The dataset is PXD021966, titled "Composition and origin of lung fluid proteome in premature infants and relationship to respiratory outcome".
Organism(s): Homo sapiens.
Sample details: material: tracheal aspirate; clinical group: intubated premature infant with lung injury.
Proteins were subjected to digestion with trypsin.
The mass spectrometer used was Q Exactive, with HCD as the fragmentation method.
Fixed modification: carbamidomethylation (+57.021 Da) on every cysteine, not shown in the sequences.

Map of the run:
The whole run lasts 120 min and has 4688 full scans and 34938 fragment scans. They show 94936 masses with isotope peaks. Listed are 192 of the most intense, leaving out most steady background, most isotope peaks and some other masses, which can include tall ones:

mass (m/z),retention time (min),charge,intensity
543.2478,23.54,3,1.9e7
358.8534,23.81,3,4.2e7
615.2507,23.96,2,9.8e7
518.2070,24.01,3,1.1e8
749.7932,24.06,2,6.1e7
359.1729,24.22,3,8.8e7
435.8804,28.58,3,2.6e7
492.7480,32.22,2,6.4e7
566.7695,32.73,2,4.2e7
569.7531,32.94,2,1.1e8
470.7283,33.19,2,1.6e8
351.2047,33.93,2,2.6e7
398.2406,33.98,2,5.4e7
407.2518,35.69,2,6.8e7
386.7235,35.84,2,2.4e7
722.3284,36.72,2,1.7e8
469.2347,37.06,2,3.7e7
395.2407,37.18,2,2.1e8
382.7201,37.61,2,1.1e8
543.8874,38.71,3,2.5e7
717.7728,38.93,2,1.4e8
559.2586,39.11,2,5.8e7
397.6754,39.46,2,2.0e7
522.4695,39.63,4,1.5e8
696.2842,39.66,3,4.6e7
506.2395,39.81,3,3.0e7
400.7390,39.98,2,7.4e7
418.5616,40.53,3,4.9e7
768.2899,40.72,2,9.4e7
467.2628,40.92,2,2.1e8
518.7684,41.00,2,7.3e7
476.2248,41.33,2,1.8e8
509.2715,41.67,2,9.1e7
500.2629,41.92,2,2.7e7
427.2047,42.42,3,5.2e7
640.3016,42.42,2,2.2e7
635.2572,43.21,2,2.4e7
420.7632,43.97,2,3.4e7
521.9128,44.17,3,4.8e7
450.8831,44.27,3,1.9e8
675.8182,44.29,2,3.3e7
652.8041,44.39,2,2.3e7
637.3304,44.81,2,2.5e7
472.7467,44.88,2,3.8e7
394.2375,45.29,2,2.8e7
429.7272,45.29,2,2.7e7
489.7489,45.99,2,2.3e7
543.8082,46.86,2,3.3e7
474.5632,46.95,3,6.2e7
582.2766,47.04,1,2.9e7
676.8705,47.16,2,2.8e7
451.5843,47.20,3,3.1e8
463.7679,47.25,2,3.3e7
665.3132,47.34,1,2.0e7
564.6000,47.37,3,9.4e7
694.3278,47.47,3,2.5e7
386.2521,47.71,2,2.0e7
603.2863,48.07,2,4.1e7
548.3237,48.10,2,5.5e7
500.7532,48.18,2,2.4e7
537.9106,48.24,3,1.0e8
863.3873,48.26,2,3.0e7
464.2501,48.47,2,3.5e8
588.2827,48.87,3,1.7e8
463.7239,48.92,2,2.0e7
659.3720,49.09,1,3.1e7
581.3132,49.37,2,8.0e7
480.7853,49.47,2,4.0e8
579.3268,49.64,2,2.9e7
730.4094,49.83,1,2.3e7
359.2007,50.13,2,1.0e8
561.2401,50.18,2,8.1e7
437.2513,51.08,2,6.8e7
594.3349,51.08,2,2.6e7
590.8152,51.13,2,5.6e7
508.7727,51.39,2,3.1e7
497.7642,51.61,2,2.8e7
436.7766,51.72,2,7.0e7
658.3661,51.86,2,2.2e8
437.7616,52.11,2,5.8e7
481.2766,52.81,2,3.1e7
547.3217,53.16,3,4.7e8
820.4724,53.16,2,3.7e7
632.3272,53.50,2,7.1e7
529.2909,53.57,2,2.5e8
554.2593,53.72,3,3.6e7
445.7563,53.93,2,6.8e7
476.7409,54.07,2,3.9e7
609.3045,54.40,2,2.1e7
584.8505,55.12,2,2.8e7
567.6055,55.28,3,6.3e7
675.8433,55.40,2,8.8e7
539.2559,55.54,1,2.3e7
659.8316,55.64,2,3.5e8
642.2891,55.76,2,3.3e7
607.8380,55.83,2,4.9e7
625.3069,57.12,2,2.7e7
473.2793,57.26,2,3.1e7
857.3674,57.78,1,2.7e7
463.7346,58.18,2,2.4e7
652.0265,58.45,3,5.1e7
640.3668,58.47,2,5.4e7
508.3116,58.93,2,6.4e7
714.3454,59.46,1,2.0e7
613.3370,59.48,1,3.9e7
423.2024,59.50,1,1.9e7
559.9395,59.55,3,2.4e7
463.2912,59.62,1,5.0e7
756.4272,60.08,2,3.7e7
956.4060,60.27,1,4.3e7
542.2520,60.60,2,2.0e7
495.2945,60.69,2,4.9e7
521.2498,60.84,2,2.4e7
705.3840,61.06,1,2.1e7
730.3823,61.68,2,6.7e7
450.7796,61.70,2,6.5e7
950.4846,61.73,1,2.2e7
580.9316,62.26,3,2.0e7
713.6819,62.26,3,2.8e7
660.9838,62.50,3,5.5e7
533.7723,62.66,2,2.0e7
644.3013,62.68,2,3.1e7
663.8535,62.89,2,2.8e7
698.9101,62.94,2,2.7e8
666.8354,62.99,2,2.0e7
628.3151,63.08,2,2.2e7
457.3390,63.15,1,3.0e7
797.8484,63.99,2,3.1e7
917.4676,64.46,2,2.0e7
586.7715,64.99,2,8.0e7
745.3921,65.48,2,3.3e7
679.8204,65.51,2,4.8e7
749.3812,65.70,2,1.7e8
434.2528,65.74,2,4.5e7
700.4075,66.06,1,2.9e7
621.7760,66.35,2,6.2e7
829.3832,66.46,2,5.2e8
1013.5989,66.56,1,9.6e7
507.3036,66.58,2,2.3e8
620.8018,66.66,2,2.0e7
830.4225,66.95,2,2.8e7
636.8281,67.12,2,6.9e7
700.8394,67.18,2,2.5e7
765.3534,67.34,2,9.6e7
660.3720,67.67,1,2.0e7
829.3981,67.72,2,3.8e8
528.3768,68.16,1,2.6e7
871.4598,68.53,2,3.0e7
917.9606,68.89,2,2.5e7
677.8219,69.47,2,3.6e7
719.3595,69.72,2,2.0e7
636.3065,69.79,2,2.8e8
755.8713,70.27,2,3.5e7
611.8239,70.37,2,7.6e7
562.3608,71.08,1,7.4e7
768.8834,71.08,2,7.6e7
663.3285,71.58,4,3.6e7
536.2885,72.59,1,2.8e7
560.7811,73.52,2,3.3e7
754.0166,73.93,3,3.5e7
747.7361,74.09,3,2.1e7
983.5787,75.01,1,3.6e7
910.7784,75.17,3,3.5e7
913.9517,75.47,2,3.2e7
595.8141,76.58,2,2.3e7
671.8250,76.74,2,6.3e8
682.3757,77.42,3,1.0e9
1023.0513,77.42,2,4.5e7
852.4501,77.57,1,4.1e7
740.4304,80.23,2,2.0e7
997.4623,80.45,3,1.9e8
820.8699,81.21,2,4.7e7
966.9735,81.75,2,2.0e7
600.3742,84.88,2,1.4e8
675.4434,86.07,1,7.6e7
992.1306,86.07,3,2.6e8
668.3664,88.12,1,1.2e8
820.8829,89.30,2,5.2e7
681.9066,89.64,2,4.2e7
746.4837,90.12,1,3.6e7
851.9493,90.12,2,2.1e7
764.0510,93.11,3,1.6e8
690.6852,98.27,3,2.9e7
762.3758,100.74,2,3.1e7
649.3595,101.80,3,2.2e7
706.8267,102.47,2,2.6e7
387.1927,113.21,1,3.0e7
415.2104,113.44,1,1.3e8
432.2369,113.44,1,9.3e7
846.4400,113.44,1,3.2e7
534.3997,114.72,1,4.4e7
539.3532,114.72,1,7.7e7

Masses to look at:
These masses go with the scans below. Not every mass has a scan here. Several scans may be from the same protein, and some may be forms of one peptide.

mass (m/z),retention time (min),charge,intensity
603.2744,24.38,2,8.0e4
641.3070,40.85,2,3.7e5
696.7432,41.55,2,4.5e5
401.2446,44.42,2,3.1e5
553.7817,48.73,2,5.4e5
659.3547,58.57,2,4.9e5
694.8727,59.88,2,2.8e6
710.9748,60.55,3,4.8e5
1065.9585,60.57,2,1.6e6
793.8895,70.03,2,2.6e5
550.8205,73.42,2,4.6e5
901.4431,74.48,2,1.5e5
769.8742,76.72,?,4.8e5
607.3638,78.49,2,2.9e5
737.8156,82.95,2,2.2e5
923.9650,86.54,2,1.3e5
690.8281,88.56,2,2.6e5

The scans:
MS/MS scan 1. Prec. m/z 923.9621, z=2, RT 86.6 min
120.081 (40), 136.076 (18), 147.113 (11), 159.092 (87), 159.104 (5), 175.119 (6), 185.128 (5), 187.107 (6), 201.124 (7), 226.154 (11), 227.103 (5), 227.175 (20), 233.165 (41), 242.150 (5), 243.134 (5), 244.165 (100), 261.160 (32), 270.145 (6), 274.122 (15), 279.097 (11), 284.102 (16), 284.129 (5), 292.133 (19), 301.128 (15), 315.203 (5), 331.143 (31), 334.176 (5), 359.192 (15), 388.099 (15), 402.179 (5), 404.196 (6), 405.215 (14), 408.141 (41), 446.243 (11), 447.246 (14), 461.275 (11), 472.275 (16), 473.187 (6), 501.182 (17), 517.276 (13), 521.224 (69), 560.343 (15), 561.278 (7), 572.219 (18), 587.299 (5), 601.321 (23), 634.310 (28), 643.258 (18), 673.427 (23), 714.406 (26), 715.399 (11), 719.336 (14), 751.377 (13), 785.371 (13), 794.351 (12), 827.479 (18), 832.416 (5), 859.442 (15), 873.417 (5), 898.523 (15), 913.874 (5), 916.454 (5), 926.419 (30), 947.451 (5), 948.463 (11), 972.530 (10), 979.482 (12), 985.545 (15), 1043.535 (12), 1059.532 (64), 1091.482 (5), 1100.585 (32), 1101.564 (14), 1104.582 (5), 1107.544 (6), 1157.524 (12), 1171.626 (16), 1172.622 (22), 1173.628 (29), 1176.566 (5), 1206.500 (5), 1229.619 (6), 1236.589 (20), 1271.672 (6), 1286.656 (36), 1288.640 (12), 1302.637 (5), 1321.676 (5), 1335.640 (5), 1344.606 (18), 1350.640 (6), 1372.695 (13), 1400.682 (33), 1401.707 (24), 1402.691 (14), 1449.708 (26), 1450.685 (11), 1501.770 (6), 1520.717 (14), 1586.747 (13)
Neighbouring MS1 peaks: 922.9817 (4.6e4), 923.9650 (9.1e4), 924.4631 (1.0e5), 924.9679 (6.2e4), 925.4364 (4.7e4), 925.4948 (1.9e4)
Best hit: FLWNGEDSALLELDPK
How sure: firm, 99%
Fragment assignments: 120.081: imm. F, 147.113: y1, 159.092: imm. W, 226.154: y2-H2O, 233.165: a2, 244.165: y2, 261.160: b2, 359.192: y3, 447.246: b3, 472.275: y4, 561.278: b4, 601.321: y5, 714.406: y6, 785.371: y14-NH3 2+, 827.479: y7, 898.523: y8, 985.545: y9, 1100.585: y10, 1229.619: y11, 1286.656: y12, 1400.682: y13, 1586.747: y14

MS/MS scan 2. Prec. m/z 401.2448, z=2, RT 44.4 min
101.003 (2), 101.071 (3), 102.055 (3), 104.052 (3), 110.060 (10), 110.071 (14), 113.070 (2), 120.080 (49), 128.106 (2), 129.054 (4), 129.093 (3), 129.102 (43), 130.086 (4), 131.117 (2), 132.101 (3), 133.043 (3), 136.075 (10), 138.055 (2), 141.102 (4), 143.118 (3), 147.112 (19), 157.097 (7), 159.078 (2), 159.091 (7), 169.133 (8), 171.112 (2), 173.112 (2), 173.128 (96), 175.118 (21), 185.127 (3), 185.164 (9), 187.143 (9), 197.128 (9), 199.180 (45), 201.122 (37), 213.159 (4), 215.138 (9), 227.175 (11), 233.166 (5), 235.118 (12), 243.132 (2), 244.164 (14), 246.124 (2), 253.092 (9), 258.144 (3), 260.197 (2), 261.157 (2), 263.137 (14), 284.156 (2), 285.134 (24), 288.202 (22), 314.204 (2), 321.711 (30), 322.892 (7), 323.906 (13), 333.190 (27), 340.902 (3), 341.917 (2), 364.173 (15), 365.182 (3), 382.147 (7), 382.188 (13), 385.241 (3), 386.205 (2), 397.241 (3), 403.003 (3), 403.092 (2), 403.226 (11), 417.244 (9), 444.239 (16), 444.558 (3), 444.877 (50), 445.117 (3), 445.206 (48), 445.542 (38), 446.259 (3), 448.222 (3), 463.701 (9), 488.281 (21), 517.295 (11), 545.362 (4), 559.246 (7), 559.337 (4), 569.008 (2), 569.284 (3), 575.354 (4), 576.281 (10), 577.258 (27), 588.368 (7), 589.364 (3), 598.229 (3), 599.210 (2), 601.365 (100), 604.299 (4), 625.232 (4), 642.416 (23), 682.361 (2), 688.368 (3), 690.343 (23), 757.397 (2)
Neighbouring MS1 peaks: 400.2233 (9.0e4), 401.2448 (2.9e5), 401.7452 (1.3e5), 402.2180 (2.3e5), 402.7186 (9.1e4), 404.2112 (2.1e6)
Best hit: TVLAELR
How sure: good, 95%
Fragment assignments: 102.055: imm. E, 173.128: a2, 175.118: y1, 201.122: b2, 288.202: y2, 314.204: b3, 385.241: b4, 417.244: y3, 488.281: y4, 601.365: y5

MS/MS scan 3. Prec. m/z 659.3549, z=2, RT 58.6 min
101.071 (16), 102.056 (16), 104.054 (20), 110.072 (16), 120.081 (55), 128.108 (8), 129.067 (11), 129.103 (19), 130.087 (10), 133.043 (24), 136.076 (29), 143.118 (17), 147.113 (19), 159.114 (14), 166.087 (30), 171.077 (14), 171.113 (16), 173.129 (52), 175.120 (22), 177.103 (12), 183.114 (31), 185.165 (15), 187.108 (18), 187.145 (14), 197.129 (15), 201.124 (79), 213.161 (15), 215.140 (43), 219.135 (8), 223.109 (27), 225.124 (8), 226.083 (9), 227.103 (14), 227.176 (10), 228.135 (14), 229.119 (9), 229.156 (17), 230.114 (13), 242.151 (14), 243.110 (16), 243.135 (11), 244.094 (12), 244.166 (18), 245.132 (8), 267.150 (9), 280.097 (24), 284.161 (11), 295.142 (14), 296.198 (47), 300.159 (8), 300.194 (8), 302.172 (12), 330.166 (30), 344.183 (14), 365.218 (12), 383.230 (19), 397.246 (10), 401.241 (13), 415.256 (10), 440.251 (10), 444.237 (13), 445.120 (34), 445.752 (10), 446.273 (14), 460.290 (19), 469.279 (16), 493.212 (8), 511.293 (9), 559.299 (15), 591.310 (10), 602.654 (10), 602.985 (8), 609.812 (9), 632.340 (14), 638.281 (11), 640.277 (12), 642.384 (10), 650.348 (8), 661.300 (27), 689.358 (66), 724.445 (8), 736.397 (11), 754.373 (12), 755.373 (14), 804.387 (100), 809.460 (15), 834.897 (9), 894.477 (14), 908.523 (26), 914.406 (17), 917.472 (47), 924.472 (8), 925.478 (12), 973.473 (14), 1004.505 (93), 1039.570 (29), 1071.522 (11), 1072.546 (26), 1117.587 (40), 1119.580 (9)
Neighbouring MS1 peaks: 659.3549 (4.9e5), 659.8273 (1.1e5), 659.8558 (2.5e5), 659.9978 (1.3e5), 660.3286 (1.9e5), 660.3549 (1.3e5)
Best hit: VTLSLDGGDTAIR
How sure: firm, 99%
Fragment assignments: 173.129: a2, 175.120: y1, 183.114: b2-H2O, 201.124: b2, 284.161: internal TLS-H2O, 296.198: b3-H2O, 302.172: internal TLS, 383.230: b4-H2O, 401.241: b4, 415.256: internal TLSL, 460.290: y4, 559.299: y11 2+, 632.340: y6, 650.348: precursor-H2O 2+, 689.358: y7, 804.387: y8, 917.472: y9, 1004.505: y10, 1117.587: y11

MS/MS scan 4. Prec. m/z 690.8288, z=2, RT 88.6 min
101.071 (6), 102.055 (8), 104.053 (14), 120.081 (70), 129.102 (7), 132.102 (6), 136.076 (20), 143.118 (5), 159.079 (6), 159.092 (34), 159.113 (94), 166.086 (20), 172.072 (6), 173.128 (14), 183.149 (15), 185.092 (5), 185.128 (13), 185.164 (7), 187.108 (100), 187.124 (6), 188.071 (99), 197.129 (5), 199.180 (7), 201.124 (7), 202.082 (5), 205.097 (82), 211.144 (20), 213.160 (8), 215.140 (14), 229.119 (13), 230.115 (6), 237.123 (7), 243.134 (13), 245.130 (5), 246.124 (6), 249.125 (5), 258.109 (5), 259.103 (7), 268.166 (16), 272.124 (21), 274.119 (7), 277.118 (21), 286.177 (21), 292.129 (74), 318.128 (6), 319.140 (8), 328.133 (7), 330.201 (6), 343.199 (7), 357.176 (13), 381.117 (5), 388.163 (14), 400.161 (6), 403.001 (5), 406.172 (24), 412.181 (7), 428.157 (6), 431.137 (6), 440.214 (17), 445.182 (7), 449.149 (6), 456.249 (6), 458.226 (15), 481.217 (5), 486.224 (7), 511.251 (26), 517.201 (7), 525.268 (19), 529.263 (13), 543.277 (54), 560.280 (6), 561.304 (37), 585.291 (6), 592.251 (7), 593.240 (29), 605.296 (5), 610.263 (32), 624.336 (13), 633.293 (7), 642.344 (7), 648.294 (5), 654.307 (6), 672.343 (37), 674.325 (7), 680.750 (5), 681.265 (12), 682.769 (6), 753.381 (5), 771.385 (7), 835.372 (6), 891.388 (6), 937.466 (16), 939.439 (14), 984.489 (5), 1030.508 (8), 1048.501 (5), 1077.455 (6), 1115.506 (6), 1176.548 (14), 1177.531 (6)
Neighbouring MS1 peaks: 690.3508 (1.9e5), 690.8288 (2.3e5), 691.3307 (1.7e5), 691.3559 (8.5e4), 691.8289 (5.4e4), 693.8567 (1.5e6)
Best hit: SVVGDALEFGNSW
How sure: firm, 99%
Fragment assignments: 102.055: imm. E, 120.081: imm. F, 159.092: imm. W, 159.113: a2, 172.072: internal GN, 185.128: internal AL, 187.108: b2, 202.082: internal NS, 205.097: y1, 215.140: internal LE-CO, 243.134: internal LE, 249.125: internal EF-CO, 259.103: internal GNS, 268.166: b3-H2O, 272.124: internal VGD, 274.119: y2-H2O, 277.118: internal EF, 286.177: b3, 292.129: y2, 319.140: internal FGN, 343.199: b4, 357.176: internal GDAL, 388.163: y3-H2O, 406.172: y3, 440.214: b5-H2O, 445.182: y4-H2O, 458.226: b5, 511.251: b6-H2O, 529.263: b6, 592.251: y5-H2O, 593.240: y5-NH3, 610.263: y5, 624.336: b7-H2O, 642.344: b7, 753.381: b8-H2O, 771.385: b8, 835.372: y7-NH3, 1077.455: y10-H2O, 1176.548: b12, 1177.531: y11-NH3

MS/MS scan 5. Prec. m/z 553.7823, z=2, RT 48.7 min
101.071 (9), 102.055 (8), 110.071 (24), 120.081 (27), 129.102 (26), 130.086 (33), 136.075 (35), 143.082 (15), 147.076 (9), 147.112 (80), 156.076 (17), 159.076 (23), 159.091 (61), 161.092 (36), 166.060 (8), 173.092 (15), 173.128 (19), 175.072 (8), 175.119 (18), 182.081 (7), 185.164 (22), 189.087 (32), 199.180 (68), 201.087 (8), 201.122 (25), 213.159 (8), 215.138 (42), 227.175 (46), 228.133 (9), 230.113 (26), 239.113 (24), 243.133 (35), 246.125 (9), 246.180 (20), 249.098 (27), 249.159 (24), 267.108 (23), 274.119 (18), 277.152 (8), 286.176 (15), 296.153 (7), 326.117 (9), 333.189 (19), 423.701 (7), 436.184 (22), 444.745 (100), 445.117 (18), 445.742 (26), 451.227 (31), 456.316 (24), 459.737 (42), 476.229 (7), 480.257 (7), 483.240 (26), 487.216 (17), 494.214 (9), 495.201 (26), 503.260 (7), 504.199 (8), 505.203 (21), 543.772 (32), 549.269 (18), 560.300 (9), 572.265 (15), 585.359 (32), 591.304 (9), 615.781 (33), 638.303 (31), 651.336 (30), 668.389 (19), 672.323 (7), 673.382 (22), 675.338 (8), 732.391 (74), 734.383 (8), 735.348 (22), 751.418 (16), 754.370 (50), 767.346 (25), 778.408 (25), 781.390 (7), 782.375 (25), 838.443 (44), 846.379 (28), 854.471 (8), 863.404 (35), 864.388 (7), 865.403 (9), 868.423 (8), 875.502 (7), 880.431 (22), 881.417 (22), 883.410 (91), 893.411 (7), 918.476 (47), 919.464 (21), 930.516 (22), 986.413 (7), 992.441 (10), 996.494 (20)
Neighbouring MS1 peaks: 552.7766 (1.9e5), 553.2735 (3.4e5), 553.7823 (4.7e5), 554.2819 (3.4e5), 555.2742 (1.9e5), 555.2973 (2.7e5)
Best hit: TSWM[+15.9949]EPIVK
How sure: firm, 99%
Fragment assignments: 102.055: imm. E, 129.102: y1-H2O, 130.086: y1-NH3, 147.112: y1, 159.091: imm. W, 161.092: a2, 189.087: b2, 246.180: y2, 451.227: y7-NH3 2+, 456.316: y4, 459.737: y7 2+, 503.260: y8 2+, 585.359: y5, 732.391: y6, 854.471: y7-CH4SO, 918.476: y7

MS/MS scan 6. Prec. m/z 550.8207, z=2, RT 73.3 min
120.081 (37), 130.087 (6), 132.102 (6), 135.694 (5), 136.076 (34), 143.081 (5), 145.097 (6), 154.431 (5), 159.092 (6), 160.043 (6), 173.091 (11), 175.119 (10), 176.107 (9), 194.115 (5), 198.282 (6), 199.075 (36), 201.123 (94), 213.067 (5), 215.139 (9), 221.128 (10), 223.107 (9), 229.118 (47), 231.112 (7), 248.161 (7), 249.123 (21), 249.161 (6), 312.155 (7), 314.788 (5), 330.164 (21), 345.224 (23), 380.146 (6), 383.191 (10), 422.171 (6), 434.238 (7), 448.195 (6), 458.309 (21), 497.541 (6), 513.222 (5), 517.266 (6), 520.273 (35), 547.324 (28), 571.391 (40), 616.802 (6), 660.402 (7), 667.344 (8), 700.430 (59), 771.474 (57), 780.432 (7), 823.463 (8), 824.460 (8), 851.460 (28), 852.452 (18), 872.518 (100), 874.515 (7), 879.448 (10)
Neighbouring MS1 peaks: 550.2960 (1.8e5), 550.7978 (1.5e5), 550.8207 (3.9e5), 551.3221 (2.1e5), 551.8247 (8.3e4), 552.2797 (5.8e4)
Best hit: DITAEILAVR
How sure: firm, 99%
Fragment assignments: 145.097: internal TA-CO, 173.091: internal TA, 175.119: y1, 201.123: a2, 215.139: internal IT, 229.118: b2, 312.155: b3-H2O, 330.164: b3, 345.224: y3, 383.191: b4-H2O, 458.309: y4, 571.391: y5, 700.430: y6, 771.474: y7, 872.518: y8

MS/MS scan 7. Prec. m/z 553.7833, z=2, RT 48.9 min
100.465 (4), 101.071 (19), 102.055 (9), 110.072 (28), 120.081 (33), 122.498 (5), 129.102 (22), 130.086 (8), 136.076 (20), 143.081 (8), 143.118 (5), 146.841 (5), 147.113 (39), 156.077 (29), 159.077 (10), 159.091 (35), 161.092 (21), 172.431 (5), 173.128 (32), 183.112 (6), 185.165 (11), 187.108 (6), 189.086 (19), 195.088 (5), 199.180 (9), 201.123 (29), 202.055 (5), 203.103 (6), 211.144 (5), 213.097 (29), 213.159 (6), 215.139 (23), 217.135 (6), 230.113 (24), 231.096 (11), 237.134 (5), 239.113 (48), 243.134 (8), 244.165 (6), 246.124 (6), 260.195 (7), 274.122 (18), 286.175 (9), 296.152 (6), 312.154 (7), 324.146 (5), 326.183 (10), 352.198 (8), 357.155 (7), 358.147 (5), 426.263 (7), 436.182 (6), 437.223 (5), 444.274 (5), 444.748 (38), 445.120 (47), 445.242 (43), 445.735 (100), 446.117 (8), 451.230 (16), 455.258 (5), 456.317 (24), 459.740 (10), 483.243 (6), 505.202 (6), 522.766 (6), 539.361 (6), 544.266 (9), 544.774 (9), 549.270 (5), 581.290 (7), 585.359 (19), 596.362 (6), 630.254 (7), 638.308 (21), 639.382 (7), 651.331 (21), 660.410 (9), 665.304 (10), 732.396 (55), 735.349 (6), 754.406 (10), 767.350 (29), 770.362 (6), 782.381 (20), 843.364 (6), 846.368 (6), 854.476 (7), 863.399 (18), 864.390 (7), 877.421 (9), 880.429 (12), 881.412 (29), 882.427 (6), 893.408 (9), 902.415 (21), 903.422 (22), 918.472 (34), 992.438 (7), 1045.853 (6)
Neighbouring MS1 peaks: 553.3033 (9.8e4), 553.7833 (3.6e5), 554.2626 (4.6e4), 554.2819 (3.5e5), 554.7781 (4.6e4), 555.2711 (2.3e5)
The same precursor as scan 5 and at about the same time. Shared peaks include scan 5's b2, y1, y4, y5, y6, y7 and y7 2+.
Best hit: TSWM[+15.9949]EPIVK
How sure: firm, 99%
Fragment assignments: 102.055: imm. E, 129.102: y1-H2O, 130.086: y1-NH3, 147.113: y1, 159.091: imm. W, 161.092: a2, 189.086: b2, 357.155: b3-H2O, 451.230: y7-NH3 2+, 456.317: y4, 459.740: y7 2+, 544.774: precursor-H2O 2+, 585.359: y5, 732.396: y6, 843.364: b7-H2O, 854.476: y7-CH4SO, 918.472: y7

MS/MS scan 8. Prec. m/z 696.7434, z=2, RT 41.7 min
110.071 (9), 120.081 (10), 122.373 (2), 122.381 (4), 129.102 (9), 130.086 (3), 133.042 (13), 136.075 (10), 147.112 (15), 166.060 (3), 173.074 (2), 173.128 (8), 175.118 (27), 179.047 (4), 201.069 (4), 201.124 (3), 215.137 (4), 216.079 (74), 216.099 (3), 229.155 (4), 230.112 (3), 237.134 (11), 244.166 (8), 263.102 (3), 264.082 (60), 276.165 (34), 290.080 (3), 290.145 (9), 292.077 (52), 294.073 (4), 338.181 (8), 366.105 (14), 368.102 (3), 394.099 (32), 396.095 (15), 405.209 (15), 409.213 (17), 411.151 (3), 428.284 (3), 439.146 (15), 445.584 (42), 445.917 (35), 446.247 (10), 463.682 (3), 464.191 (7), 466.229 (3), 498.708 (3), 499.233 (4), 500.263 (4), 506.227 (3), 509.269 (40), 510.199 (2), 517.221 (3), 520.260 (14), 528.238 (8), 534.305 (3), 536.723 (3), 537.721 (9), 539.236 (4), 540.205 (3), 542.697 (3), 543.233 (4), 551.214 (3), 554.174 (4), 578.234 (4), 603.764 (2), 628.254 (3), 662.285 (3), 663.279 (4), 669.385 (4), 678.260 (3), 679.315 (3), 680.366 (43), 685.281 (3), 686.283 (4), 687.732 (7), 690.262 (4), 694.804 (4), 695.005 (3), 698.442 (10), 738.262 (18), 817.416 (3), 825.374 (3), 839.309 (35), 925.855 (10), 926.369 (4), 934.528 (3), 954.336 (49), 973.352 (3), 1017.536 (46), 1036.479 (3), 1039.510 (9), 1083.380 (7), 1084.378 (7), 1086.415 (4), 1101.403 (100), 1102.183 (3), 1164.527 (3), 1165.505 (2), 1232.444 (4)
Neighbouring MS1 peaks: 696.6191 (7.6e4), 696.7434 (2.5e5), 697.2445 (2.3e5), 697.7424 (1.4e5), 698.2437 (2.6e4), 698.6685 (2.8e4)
Best hit: CMFDTCNCER
How sure: firm, 99%
Fragment assignments: 120.081: imm. F, 133.042: a1, 175.118: y1, 264.082: a2, 292.077: b2, 411.151: a3, 439.146: b3, 464.191: y3, 542.697: y8-NH3 2+, 554.174: b4, 578.234: y4, 687.732: precursor-H2O 2+, 738.262: y5, 839.309: y6, 954.336: y7, 1084.378: y8-NH3, 1101.403: y8, 1232.444: y9

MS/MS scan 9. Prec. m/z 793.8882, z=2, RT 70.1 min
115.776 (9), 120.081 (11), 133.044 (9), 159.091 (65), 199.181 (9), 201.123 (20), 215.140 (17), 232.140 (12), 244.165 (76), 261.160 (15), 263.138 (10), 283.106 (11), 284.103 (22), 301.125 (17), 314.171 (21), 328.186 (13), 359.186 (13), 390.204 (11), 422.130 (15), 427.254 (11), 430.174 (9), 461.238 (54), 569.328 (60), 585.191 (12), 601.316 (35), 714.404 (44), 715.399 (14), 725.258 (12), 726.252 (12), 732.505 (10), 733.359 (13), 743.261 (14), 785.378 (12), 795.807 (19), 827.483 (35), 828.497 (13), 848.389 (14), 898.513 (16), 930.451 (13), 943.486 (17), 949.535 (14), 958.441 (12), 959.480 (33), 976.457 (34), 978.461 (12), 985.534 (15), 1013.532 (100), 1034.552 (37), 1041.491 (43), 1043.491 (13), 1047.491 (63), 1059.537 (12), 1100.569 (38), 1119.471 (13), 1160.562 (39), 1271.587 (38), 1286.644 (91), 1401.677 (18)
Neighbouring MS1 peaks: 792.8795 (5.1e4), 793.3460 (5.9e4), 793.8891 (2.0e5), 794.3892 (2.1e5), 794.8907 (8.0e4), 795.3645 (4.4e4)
Compared with scan 1, this peptide measures about 260.15 Da lighter. The peaks in common include scan 1's y3, y5, y6, y7, y8, y9, y10 and y12. Moved by the same mass: scan 1's b4 to 301.125 (b2 here).
Best hit: WNGEDSALLELDPK
How sure: firm, 99%
Fragment assignments: 159.091: imm. W, 244.165: y2, 284.103: b2-NH3, 301.125: b2, 359.186: y3, 427.254: internal ALLE, 585.191: b5-NH3, 601.316: y5, 714.404: y6, 743.261: b7-NH3, 785.378: precursor-NH3 2+, 827.483: y7, 898.513: y8, 985.534: y9, 1100.569: y10, 1286.644: y12

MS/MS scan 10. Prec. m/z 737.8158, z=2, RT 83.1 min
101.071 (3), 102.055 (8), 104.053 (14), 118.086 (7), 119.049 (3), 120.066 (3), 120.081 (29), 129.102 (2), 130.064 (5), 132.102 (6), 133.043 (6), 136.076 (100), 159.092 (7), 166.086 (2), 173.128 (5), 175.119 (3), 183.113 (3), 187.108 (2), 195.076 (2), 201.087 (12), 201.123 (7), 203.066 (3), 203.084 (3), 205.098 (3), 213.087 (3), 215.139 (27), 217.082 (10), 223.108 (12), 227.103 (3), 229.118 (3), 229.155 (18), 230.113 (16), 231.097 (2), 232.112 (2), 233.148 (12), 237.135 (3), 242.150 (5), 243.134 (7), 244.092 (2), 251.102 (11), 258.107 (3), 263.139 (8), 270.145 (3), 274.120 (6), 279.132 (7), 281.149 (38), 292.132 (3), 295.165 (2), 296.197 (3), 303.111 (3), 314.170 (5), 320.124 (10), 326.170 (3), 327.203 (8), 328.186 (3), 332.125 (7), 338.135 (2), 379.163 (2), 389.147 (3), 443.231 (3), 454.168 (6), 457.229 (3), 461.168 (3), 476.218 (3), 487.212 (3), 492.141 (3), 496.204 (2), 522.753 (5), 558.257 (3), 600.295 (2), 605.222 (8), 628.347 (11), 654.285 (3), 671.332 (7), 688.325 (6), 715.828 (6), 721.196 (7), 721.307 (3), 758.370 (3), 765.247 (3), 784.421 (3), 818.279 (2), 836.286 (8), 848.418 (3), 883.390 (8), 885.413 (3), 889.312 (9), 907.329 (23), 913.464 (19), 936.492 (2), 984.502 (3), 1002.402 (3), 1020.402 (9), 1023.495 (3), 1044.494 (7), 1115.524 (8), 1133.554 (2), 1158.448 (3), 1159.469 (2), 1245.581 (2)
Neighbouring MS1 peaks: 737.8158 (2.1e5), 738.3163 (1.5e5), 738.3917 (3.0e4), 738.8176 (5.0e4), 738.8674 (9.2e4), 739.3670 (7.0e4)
Best hit: SEDCLCAALSSYV
How sure: firm, 99%
Fragment assignments: 102.055: imm. E, 118.086: y1, 133.043: imm. C(cam), 136.076: imm. Y, 217.082: b2, 263.139: y2-H2O, 281.149: y2, 303.111: internal CAA, 320.124: internal SSY-H2O, 338.135: internal SSY, 389.147: internal DCL, 492.141: b4, 605.222: b5, 765.247: b6, 818.279: b7-H2O, 836.286: b7, 889.312: b8-H2O, 907.329: b8, 1002.402: b9-H2O, 1020.402: b9

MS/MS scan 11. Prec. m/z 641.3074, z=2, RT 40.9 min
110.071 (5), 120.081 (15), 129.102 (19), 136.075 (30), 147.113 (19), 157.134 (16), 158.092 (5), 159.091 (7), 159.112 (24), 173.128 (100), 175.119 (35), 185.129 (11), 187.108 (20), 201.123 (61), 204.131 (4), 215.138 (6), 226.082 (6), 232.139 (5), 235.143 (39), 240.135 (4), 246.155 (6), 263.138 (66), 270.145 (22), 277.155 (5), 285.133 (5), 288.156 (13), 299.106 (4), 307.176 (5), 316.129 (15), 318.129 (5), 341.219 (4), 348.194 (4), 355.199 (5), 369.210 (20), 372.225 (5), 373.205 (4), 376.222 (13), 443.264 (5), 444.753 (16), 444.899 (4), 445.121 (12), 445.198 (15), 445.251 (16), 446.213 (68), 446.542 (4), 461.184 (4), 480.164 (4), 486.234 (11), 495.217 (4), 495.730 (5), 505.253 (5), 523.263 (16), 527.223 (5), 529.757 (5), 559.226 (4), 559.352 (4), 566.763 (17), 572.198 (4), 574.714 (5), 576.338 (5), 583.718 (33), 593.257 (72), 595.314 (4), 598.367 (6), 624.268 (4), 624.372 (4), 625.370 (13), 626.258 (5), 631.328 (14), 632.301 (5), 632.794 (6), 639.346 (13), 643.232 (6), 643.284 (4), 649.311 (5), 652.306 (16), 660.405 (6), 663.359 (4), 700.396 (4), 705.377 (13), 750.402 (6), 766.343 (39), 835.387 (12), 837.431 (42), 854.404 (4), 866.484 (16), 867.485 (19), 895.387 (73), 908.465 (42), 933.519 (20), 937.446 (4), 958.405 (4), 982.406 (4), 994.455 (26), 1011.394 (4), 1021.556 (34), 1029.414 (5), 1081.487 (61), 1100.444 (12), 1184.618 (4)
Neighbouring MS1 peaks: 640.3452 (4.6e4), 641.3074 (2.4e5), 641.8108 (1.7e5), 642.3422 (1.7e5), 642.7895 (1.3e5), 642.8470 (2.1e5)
Best hit: SLSVENENYAR
How sure: firm, 99%
Fragment assignments: 136.075: imm. Y, 158.092: y1-NH3, 173.128: a2, 175.119: y1, 201.123: b2, 246.155: y2, 270.145: b3-H2O, 288.156: b3, 369.210: b4-H2O, 505.253: y4-H2O, 523.263: y4, 632.301: precursor-H2O 2+, 632.794: precursor-NH3 2+, 652.306: y5, 766.343: y6, 895.387: y7, 994.455: y8, 1081.487: y9

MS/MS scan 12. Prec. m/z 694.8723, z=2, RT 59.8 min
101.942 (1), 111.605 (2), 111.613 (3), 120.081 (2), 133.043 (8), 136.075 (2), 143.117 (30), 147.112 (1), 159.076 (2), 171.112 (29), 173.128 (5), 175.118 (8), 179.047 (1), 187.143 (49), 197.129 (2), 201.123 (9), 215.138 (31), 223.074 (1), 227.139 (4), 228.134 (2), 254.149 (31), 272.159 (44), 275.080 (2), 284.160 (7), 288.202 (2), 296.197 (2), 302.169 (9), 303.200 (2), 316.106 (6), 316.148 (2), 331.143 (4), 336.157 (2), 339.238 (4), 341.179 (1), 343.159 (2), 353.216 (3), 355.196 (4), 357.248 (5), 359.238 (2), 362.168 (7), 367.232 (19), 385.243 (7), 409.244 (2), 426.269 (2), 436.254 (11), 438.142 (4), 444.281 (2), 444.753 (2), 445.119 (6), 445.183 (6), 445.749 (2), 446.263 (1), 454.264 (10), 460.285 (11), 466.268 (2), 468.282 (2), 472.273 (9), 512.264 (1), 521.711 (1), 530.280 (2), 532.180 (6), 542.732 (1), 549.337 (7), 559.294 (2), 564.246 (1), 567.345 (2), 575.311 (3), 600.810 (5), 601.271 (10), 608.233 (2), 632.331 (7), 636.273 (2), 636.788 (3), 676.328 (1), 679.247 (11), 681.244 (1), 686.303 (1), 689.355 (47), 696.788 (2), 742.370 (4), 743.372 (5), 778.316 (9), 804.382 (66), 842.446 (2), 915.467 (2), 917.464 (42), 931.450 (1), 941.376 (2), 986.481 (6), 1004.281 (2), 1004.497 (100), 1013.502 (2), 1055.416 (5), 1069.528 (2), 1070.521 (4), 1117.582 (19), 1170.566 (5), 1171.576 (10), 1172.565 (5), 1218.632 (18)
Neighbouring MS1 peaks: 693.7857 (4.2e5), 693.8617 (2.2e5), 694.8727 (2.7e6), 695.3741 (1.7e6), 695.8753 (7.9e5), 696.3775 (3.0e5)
Relative to scan 3, the neutral mass is about 71.03 Da heavier. Recurring here: that scan's y4, y6, y7, y8, y9, y10, y11 and y11 2+. Shifted by that mass: that scan's b2 to 272.159 (b3 here), b4 to 472.273 (b5 here).
Best hit: AVTLSLDGGDTAIR
How sure: firm, 99%
Fragment assignments: 143.117: a2, 171.112: b2, 173.128: internal VT-CO, 175.118: y1, 187.143: internal TL-CO, 197.129: internal TL-H2O, 201.123: internal VT, 215.138: internal TL, 254.149: b3-H2O, 272.159: b3, 284.160: internal TLS-H2O, 288.202: y2, 302.169: internal TLS, 316.148: internal SLD, 343.159: internal LDGG, 357.248: a4, 359.238: y3, 367.232: b4-H2O, 385.243: b4, 444.281: a5, 454.264: b5-H2O, 460.285: y4, 472.273: b5, 559.294: y11 2+, 567.345: b6-H2O, 575.311: y5, 600.810: y12-H2O 2+, 632.331: y6, 689.355: y7, 804.382: y8, 917.464: y9, 986.481: y10-H2O, 1004.497: y10, 1117.582: y11, 1218.632: y12

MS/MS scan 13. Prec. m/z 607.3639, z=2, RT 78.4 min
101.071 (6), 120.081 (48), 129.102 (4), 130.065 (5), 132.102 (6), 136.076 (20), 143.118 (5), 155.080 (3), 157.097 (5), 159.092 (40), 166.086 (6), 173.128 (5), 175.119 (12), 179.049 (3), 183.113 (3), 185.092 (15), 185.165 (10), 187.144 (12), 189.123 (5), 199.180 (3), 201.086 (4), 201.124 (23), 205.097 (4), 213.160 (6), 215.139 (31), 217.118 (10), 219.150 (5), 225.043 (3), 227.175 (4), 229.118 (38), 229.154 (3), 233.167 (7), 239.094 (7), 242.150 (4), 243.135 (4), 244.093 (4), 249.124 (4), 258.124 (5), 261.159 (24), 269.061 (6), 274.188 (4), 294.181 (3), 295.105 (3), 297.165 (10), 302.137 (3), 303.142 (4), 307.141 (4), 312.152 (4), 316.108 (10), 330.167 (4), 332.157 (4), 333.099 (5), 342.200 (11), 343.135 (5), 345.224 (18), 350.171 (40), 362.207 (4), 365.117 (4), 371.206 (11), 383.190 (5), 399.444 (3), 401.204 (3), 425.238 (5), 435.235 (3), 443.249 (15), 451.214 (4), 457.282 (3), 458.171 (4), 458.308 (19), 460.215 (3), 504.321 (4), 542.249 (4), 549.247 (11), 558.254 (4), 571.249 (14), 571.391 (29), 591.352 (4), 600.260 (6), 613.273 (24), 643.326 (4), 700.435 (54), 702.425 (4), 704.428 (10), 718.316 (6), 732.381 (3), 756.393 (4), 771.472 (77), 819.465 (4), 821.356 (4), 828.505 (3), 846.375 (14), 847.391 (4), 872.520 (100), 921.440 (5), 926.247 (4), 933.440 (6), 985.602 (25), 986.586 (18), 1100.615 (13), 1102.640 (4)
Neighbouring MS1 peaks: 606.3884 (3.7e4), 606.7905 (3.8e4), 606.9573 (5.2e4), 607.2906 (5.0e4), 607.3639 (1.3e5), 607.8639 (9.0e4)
Relative to scan 6, the neutral mass is about 113.09 Da heavier. Shared peaks include scan 6's y1, y3, y4, y5, y6, y7 and y8. Shifted by that mass: scan 6's b2 to 342.200 (b3 here), b3 to 443.249 (b4 here).
Best hit: LDITAEILAVR
How sure: firm, 99%
Fragment assignments: 175.119: y1, 187.144: internal IT-CO, 199.180: internal IL-CO, 201.086: internal AE, 201.124: a2, 215.139: internal IT, 227.175: internal IL, 229.118: b2, 243.135: internal EI, 274.188: y2, 302.137: internal TAE, 312.152: internal DIT-H2O, 330.167: internal DIT, 342.200: b3, 345.224: y3, 401.204: internal DITA, 425.238: b4-H2O, 443.249: b4, 458.308: y4, 571.391: y5, 643.326: b6, 700.435: y6, 771.472: y7, 872.520: y8, 985.602: y9

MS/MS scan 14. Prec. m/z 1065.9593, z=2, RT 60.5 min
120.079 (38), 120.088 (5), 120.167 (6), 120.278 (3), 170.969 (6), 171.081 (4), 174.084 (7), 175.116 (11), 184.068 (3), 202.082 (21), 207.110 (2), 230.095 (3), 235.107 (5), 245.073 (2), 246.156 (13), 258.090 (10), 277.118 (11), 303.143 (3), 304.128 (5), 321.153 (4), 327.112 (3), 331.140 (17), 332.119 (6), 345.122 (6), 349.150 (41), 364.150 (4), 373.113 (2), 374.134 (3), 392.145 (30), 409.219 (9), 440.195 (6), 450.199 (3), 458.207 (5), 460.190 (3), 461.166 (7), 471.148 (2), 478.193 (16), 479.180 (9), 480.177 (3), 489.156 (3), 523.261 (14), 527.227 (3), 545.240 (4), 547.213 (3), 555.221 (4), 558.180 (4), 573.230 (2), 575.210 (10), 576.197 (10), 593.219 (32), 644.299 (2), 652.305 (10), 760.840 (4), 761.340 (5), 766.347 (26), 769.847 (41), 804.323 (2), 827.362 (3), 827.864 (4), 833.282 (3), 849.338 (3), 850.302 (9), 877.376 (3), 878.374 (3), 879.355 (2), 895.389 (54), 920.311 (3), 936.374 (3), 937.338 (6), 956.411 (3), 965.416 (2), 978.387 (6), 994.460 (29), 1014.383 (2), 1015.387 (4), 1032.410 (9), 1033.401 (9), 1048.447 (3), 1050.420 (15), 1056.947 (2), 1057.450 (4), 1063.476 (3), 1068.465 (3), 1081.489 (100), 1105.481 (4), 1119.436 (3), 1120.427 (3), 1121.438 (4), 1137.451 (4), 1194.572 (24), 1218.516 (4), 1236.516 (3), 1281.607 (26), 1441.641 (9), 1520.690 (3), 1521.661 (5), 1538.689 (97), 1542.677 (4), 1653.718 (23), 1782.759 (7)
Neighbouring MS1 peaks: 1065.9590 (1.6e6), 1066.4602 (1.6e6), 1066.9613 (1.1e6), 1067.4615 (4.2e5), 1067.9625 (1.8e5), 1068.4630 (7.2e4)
Against scan 11, the neutral mass is about 849.30 Da heavier. The peaks in common include that scan's y1, y2, y4, y5, y6, y7, y8 and y9. Shifted by that mass: that scan's b2 to 1050.420 (b9 here), b3 to 1137.451 (b10 here).
Best hit: NSFEDPCSLSVENENYAR
How sure: firm, 99%
Fragment assignments: 120.079: imm. F, 175.116: y1, 202.082: b2, 230.095: internal PC-CO, 235.107: internal SF, 246.156: y2, 258.090: internal PC, 277.118: internal FE, 321.153: a3, 327.112: internal PCS-H2O, 331.140: b3-H2O, 345.122: internal PCS, 349.150: b3, 364.150: internal SFE, 374.134: internal FED-H2O, 392.145: internal FED, 409.219: y3, 450.199: a4, 458.207: internal PCSL, 461.166: b4-NH3, 478.193: b4, 479.180: internal SFED, 523.261: y4, 545.240: internal PCSLS, 575.210: b5-H2O, 576.197: b5-NH3, 593.219: b5, 652.305: y5, 760.840: y13-H2O 2+, 761.340: y13-NH3 2+, 766.347: y6, 769.847: y13 2+, 827.362: y14 2+, 827.864: y14 2+ iso1, 833.282: b7-NH3, 850.302: b7, 877.376: y7-H2O, 895.389: y7, 920.311: b8-NH3, 937.338: b8, 956.411: y16-H2O 2+, 965.416: y16 2+, 994.460: y8, 1032.410: b9-H2O, 1033.401: b9-NH3, 1050.420: b9, 1056.947: precursor-H2O 2+, 1057.450: precursor-NH3 2+, 1063.476: y9-H2O, 1081.489: y9, 1119.436: b10-H2O, 1120.427: b10-NH3, 1121.438: b10-NH3 iso1, 1137.451: b10, 1194.572: y10, 1218.516: b11-H2O, 1236.516: b11, 1281.607: y11, 1441.641: y12, 1520.690: y13-H2O, 1521.661: y13-NH3, 1538.689: y13, 1653.718: y14, 1782.759: y15

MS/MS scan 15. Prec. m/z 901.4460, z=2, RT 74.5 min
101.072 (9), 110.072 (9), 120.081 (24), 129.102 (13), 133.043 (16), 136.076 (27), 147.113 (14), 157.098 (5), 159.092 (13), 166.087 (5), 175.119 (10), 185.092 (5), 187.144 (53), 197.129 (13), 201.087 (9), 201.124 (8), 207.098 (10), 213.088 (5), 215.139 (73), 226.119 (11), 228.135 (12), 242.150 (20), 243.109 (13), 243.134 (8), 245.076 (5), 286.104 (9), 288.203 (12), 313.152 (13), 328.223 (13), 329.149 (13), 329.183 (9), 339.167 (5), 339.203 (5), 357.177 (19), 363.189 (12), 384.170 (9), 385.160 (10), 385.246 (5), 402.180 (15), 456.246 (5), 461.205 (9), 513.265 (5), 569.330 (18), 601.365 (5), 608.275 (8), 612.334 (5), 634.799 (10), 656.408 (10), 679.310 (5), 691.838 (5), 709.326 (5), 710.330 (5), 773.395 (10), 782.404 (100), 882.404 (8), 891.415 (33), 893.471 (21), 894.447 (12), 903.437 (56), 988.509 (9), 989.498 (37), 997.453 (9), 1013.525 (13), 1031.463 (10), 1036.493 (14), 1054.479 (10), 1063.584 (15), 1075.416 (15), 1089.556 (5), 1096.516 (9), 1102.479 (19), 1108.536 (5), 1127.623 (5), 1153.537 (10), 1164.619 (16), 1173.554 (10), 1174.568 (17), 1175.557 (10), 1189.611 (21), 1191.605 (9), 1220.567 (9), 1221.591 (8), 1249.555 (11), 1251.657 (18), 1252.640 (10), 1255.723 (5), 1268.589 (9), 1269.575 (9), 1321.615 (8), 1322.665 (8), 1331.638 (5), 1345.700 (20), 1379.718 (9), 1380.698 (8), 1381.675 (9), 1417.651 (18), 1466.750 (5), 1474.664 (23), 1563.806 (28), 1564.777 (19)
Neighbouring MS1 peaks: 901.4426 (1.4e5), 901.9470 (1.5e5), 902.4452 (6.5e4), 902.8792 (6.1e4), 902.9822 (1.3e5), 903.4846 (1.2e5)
Best hit: TLLGPAFAECHALVDST
How sure: firm, 99%
Fragment assignments: 110.072: imm. H, 120.081: imm. F, 133.043: imm. C(cam), 187.144: a2, 197.129: b2-H2O, 207.098: y2, 215.139: b2, 226.119: internal GPA, 328.223: b3, 339.203: internal LGPA, 385.246: b4, 634.799: b12 2+, 709.326: y13 2+, 1031.463: y9, 1102.479: y10, 1249.555: y11, 1268.589: b12, 1381.675: b13, 1417.651: y13, 1474.664: y14

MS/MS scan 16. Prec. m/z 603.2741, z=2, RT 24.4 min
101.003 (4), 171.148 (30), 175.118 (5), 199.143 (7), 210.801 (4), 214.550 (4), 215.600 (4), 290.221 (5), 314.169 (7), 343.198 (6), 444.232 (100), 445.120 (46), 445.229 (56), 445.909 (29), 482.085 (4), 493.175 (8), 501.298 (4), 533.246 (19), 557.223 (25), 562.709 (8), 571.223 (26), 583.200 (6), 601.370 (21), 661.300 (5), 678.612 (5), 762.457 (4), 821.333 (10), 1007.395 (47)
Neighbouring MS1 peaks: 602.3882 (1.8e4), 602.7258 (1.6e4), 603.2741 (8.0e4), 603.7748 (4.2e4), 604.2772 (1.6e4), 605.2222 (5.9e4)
Best hit: VVDACQPTCR
How sure: firm, 99%
Fragment assignments: 171.148: a2, 175.118: y1, 199.143: b2, 314.169: b3, 533.246: y4, 661.300: y5, 821.333: y6, 1007.395: y8

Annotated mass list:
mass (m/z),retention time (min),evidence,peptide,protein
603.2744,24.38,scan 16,VVDACQPTCR,MUC5B
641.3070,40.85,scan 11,SLSVENENYAR,MUC5B
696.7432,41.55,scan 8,CMFDTCNCER,MUC5B (or a close relative)
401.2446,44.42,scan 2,TVLAELR,MUC5B (or a close relative)
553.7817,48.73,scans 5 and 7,TSWM[+15.9949]EPIVK,PEBP4
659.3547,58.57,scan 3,VTLSLDGGDTAIR,MUC5B
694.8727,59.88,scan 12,AVTLSLDGGDTAIR,MUC5B
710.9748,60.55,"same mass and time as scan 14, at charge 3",NSFEDPCSLSVENENYAR,MUC5B
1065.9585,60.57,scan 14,NSFEDPCSLSVENENYAR,MUC5B
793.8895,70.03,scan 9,WNGEDSALLELDPK,MUC5B
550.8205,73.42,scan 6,DITAEILAVR,BPIFA1
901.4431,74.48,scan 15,TLLGPAFAECHALVDST,MUC5B
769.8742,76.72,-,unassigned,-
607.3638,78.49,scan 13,LDITAEILAVR,BPIFA1
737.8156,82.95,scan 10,SEDCLCAALSSYV,MUC5B (or a close relative)
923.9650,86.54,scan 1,FLWNGEDSALLELDPK,MUC5B
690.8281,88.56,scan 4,SVVGDALEFGNSW,MUC5B

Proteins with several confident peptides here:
- Scans 1, 2, 3, 4, 8, 9, 10, 11, 12, 14, 15 and 16: 12 peptides of Mucin-5B (MUC5B, Q9HC84). These scans cover residues 183-198, 265-281, 461-467, 480-493, 602-619, 648-670, 704-713 and 1043-1055 of its 5762 residues. 3 of the peptides could also come from a close relative.
- Scans 6 and 13: 2 peptides of BPI fold-containing family A member 1 (BPIFA1, Q9NP55). These scans cover residues 157-167 of its 256 residues.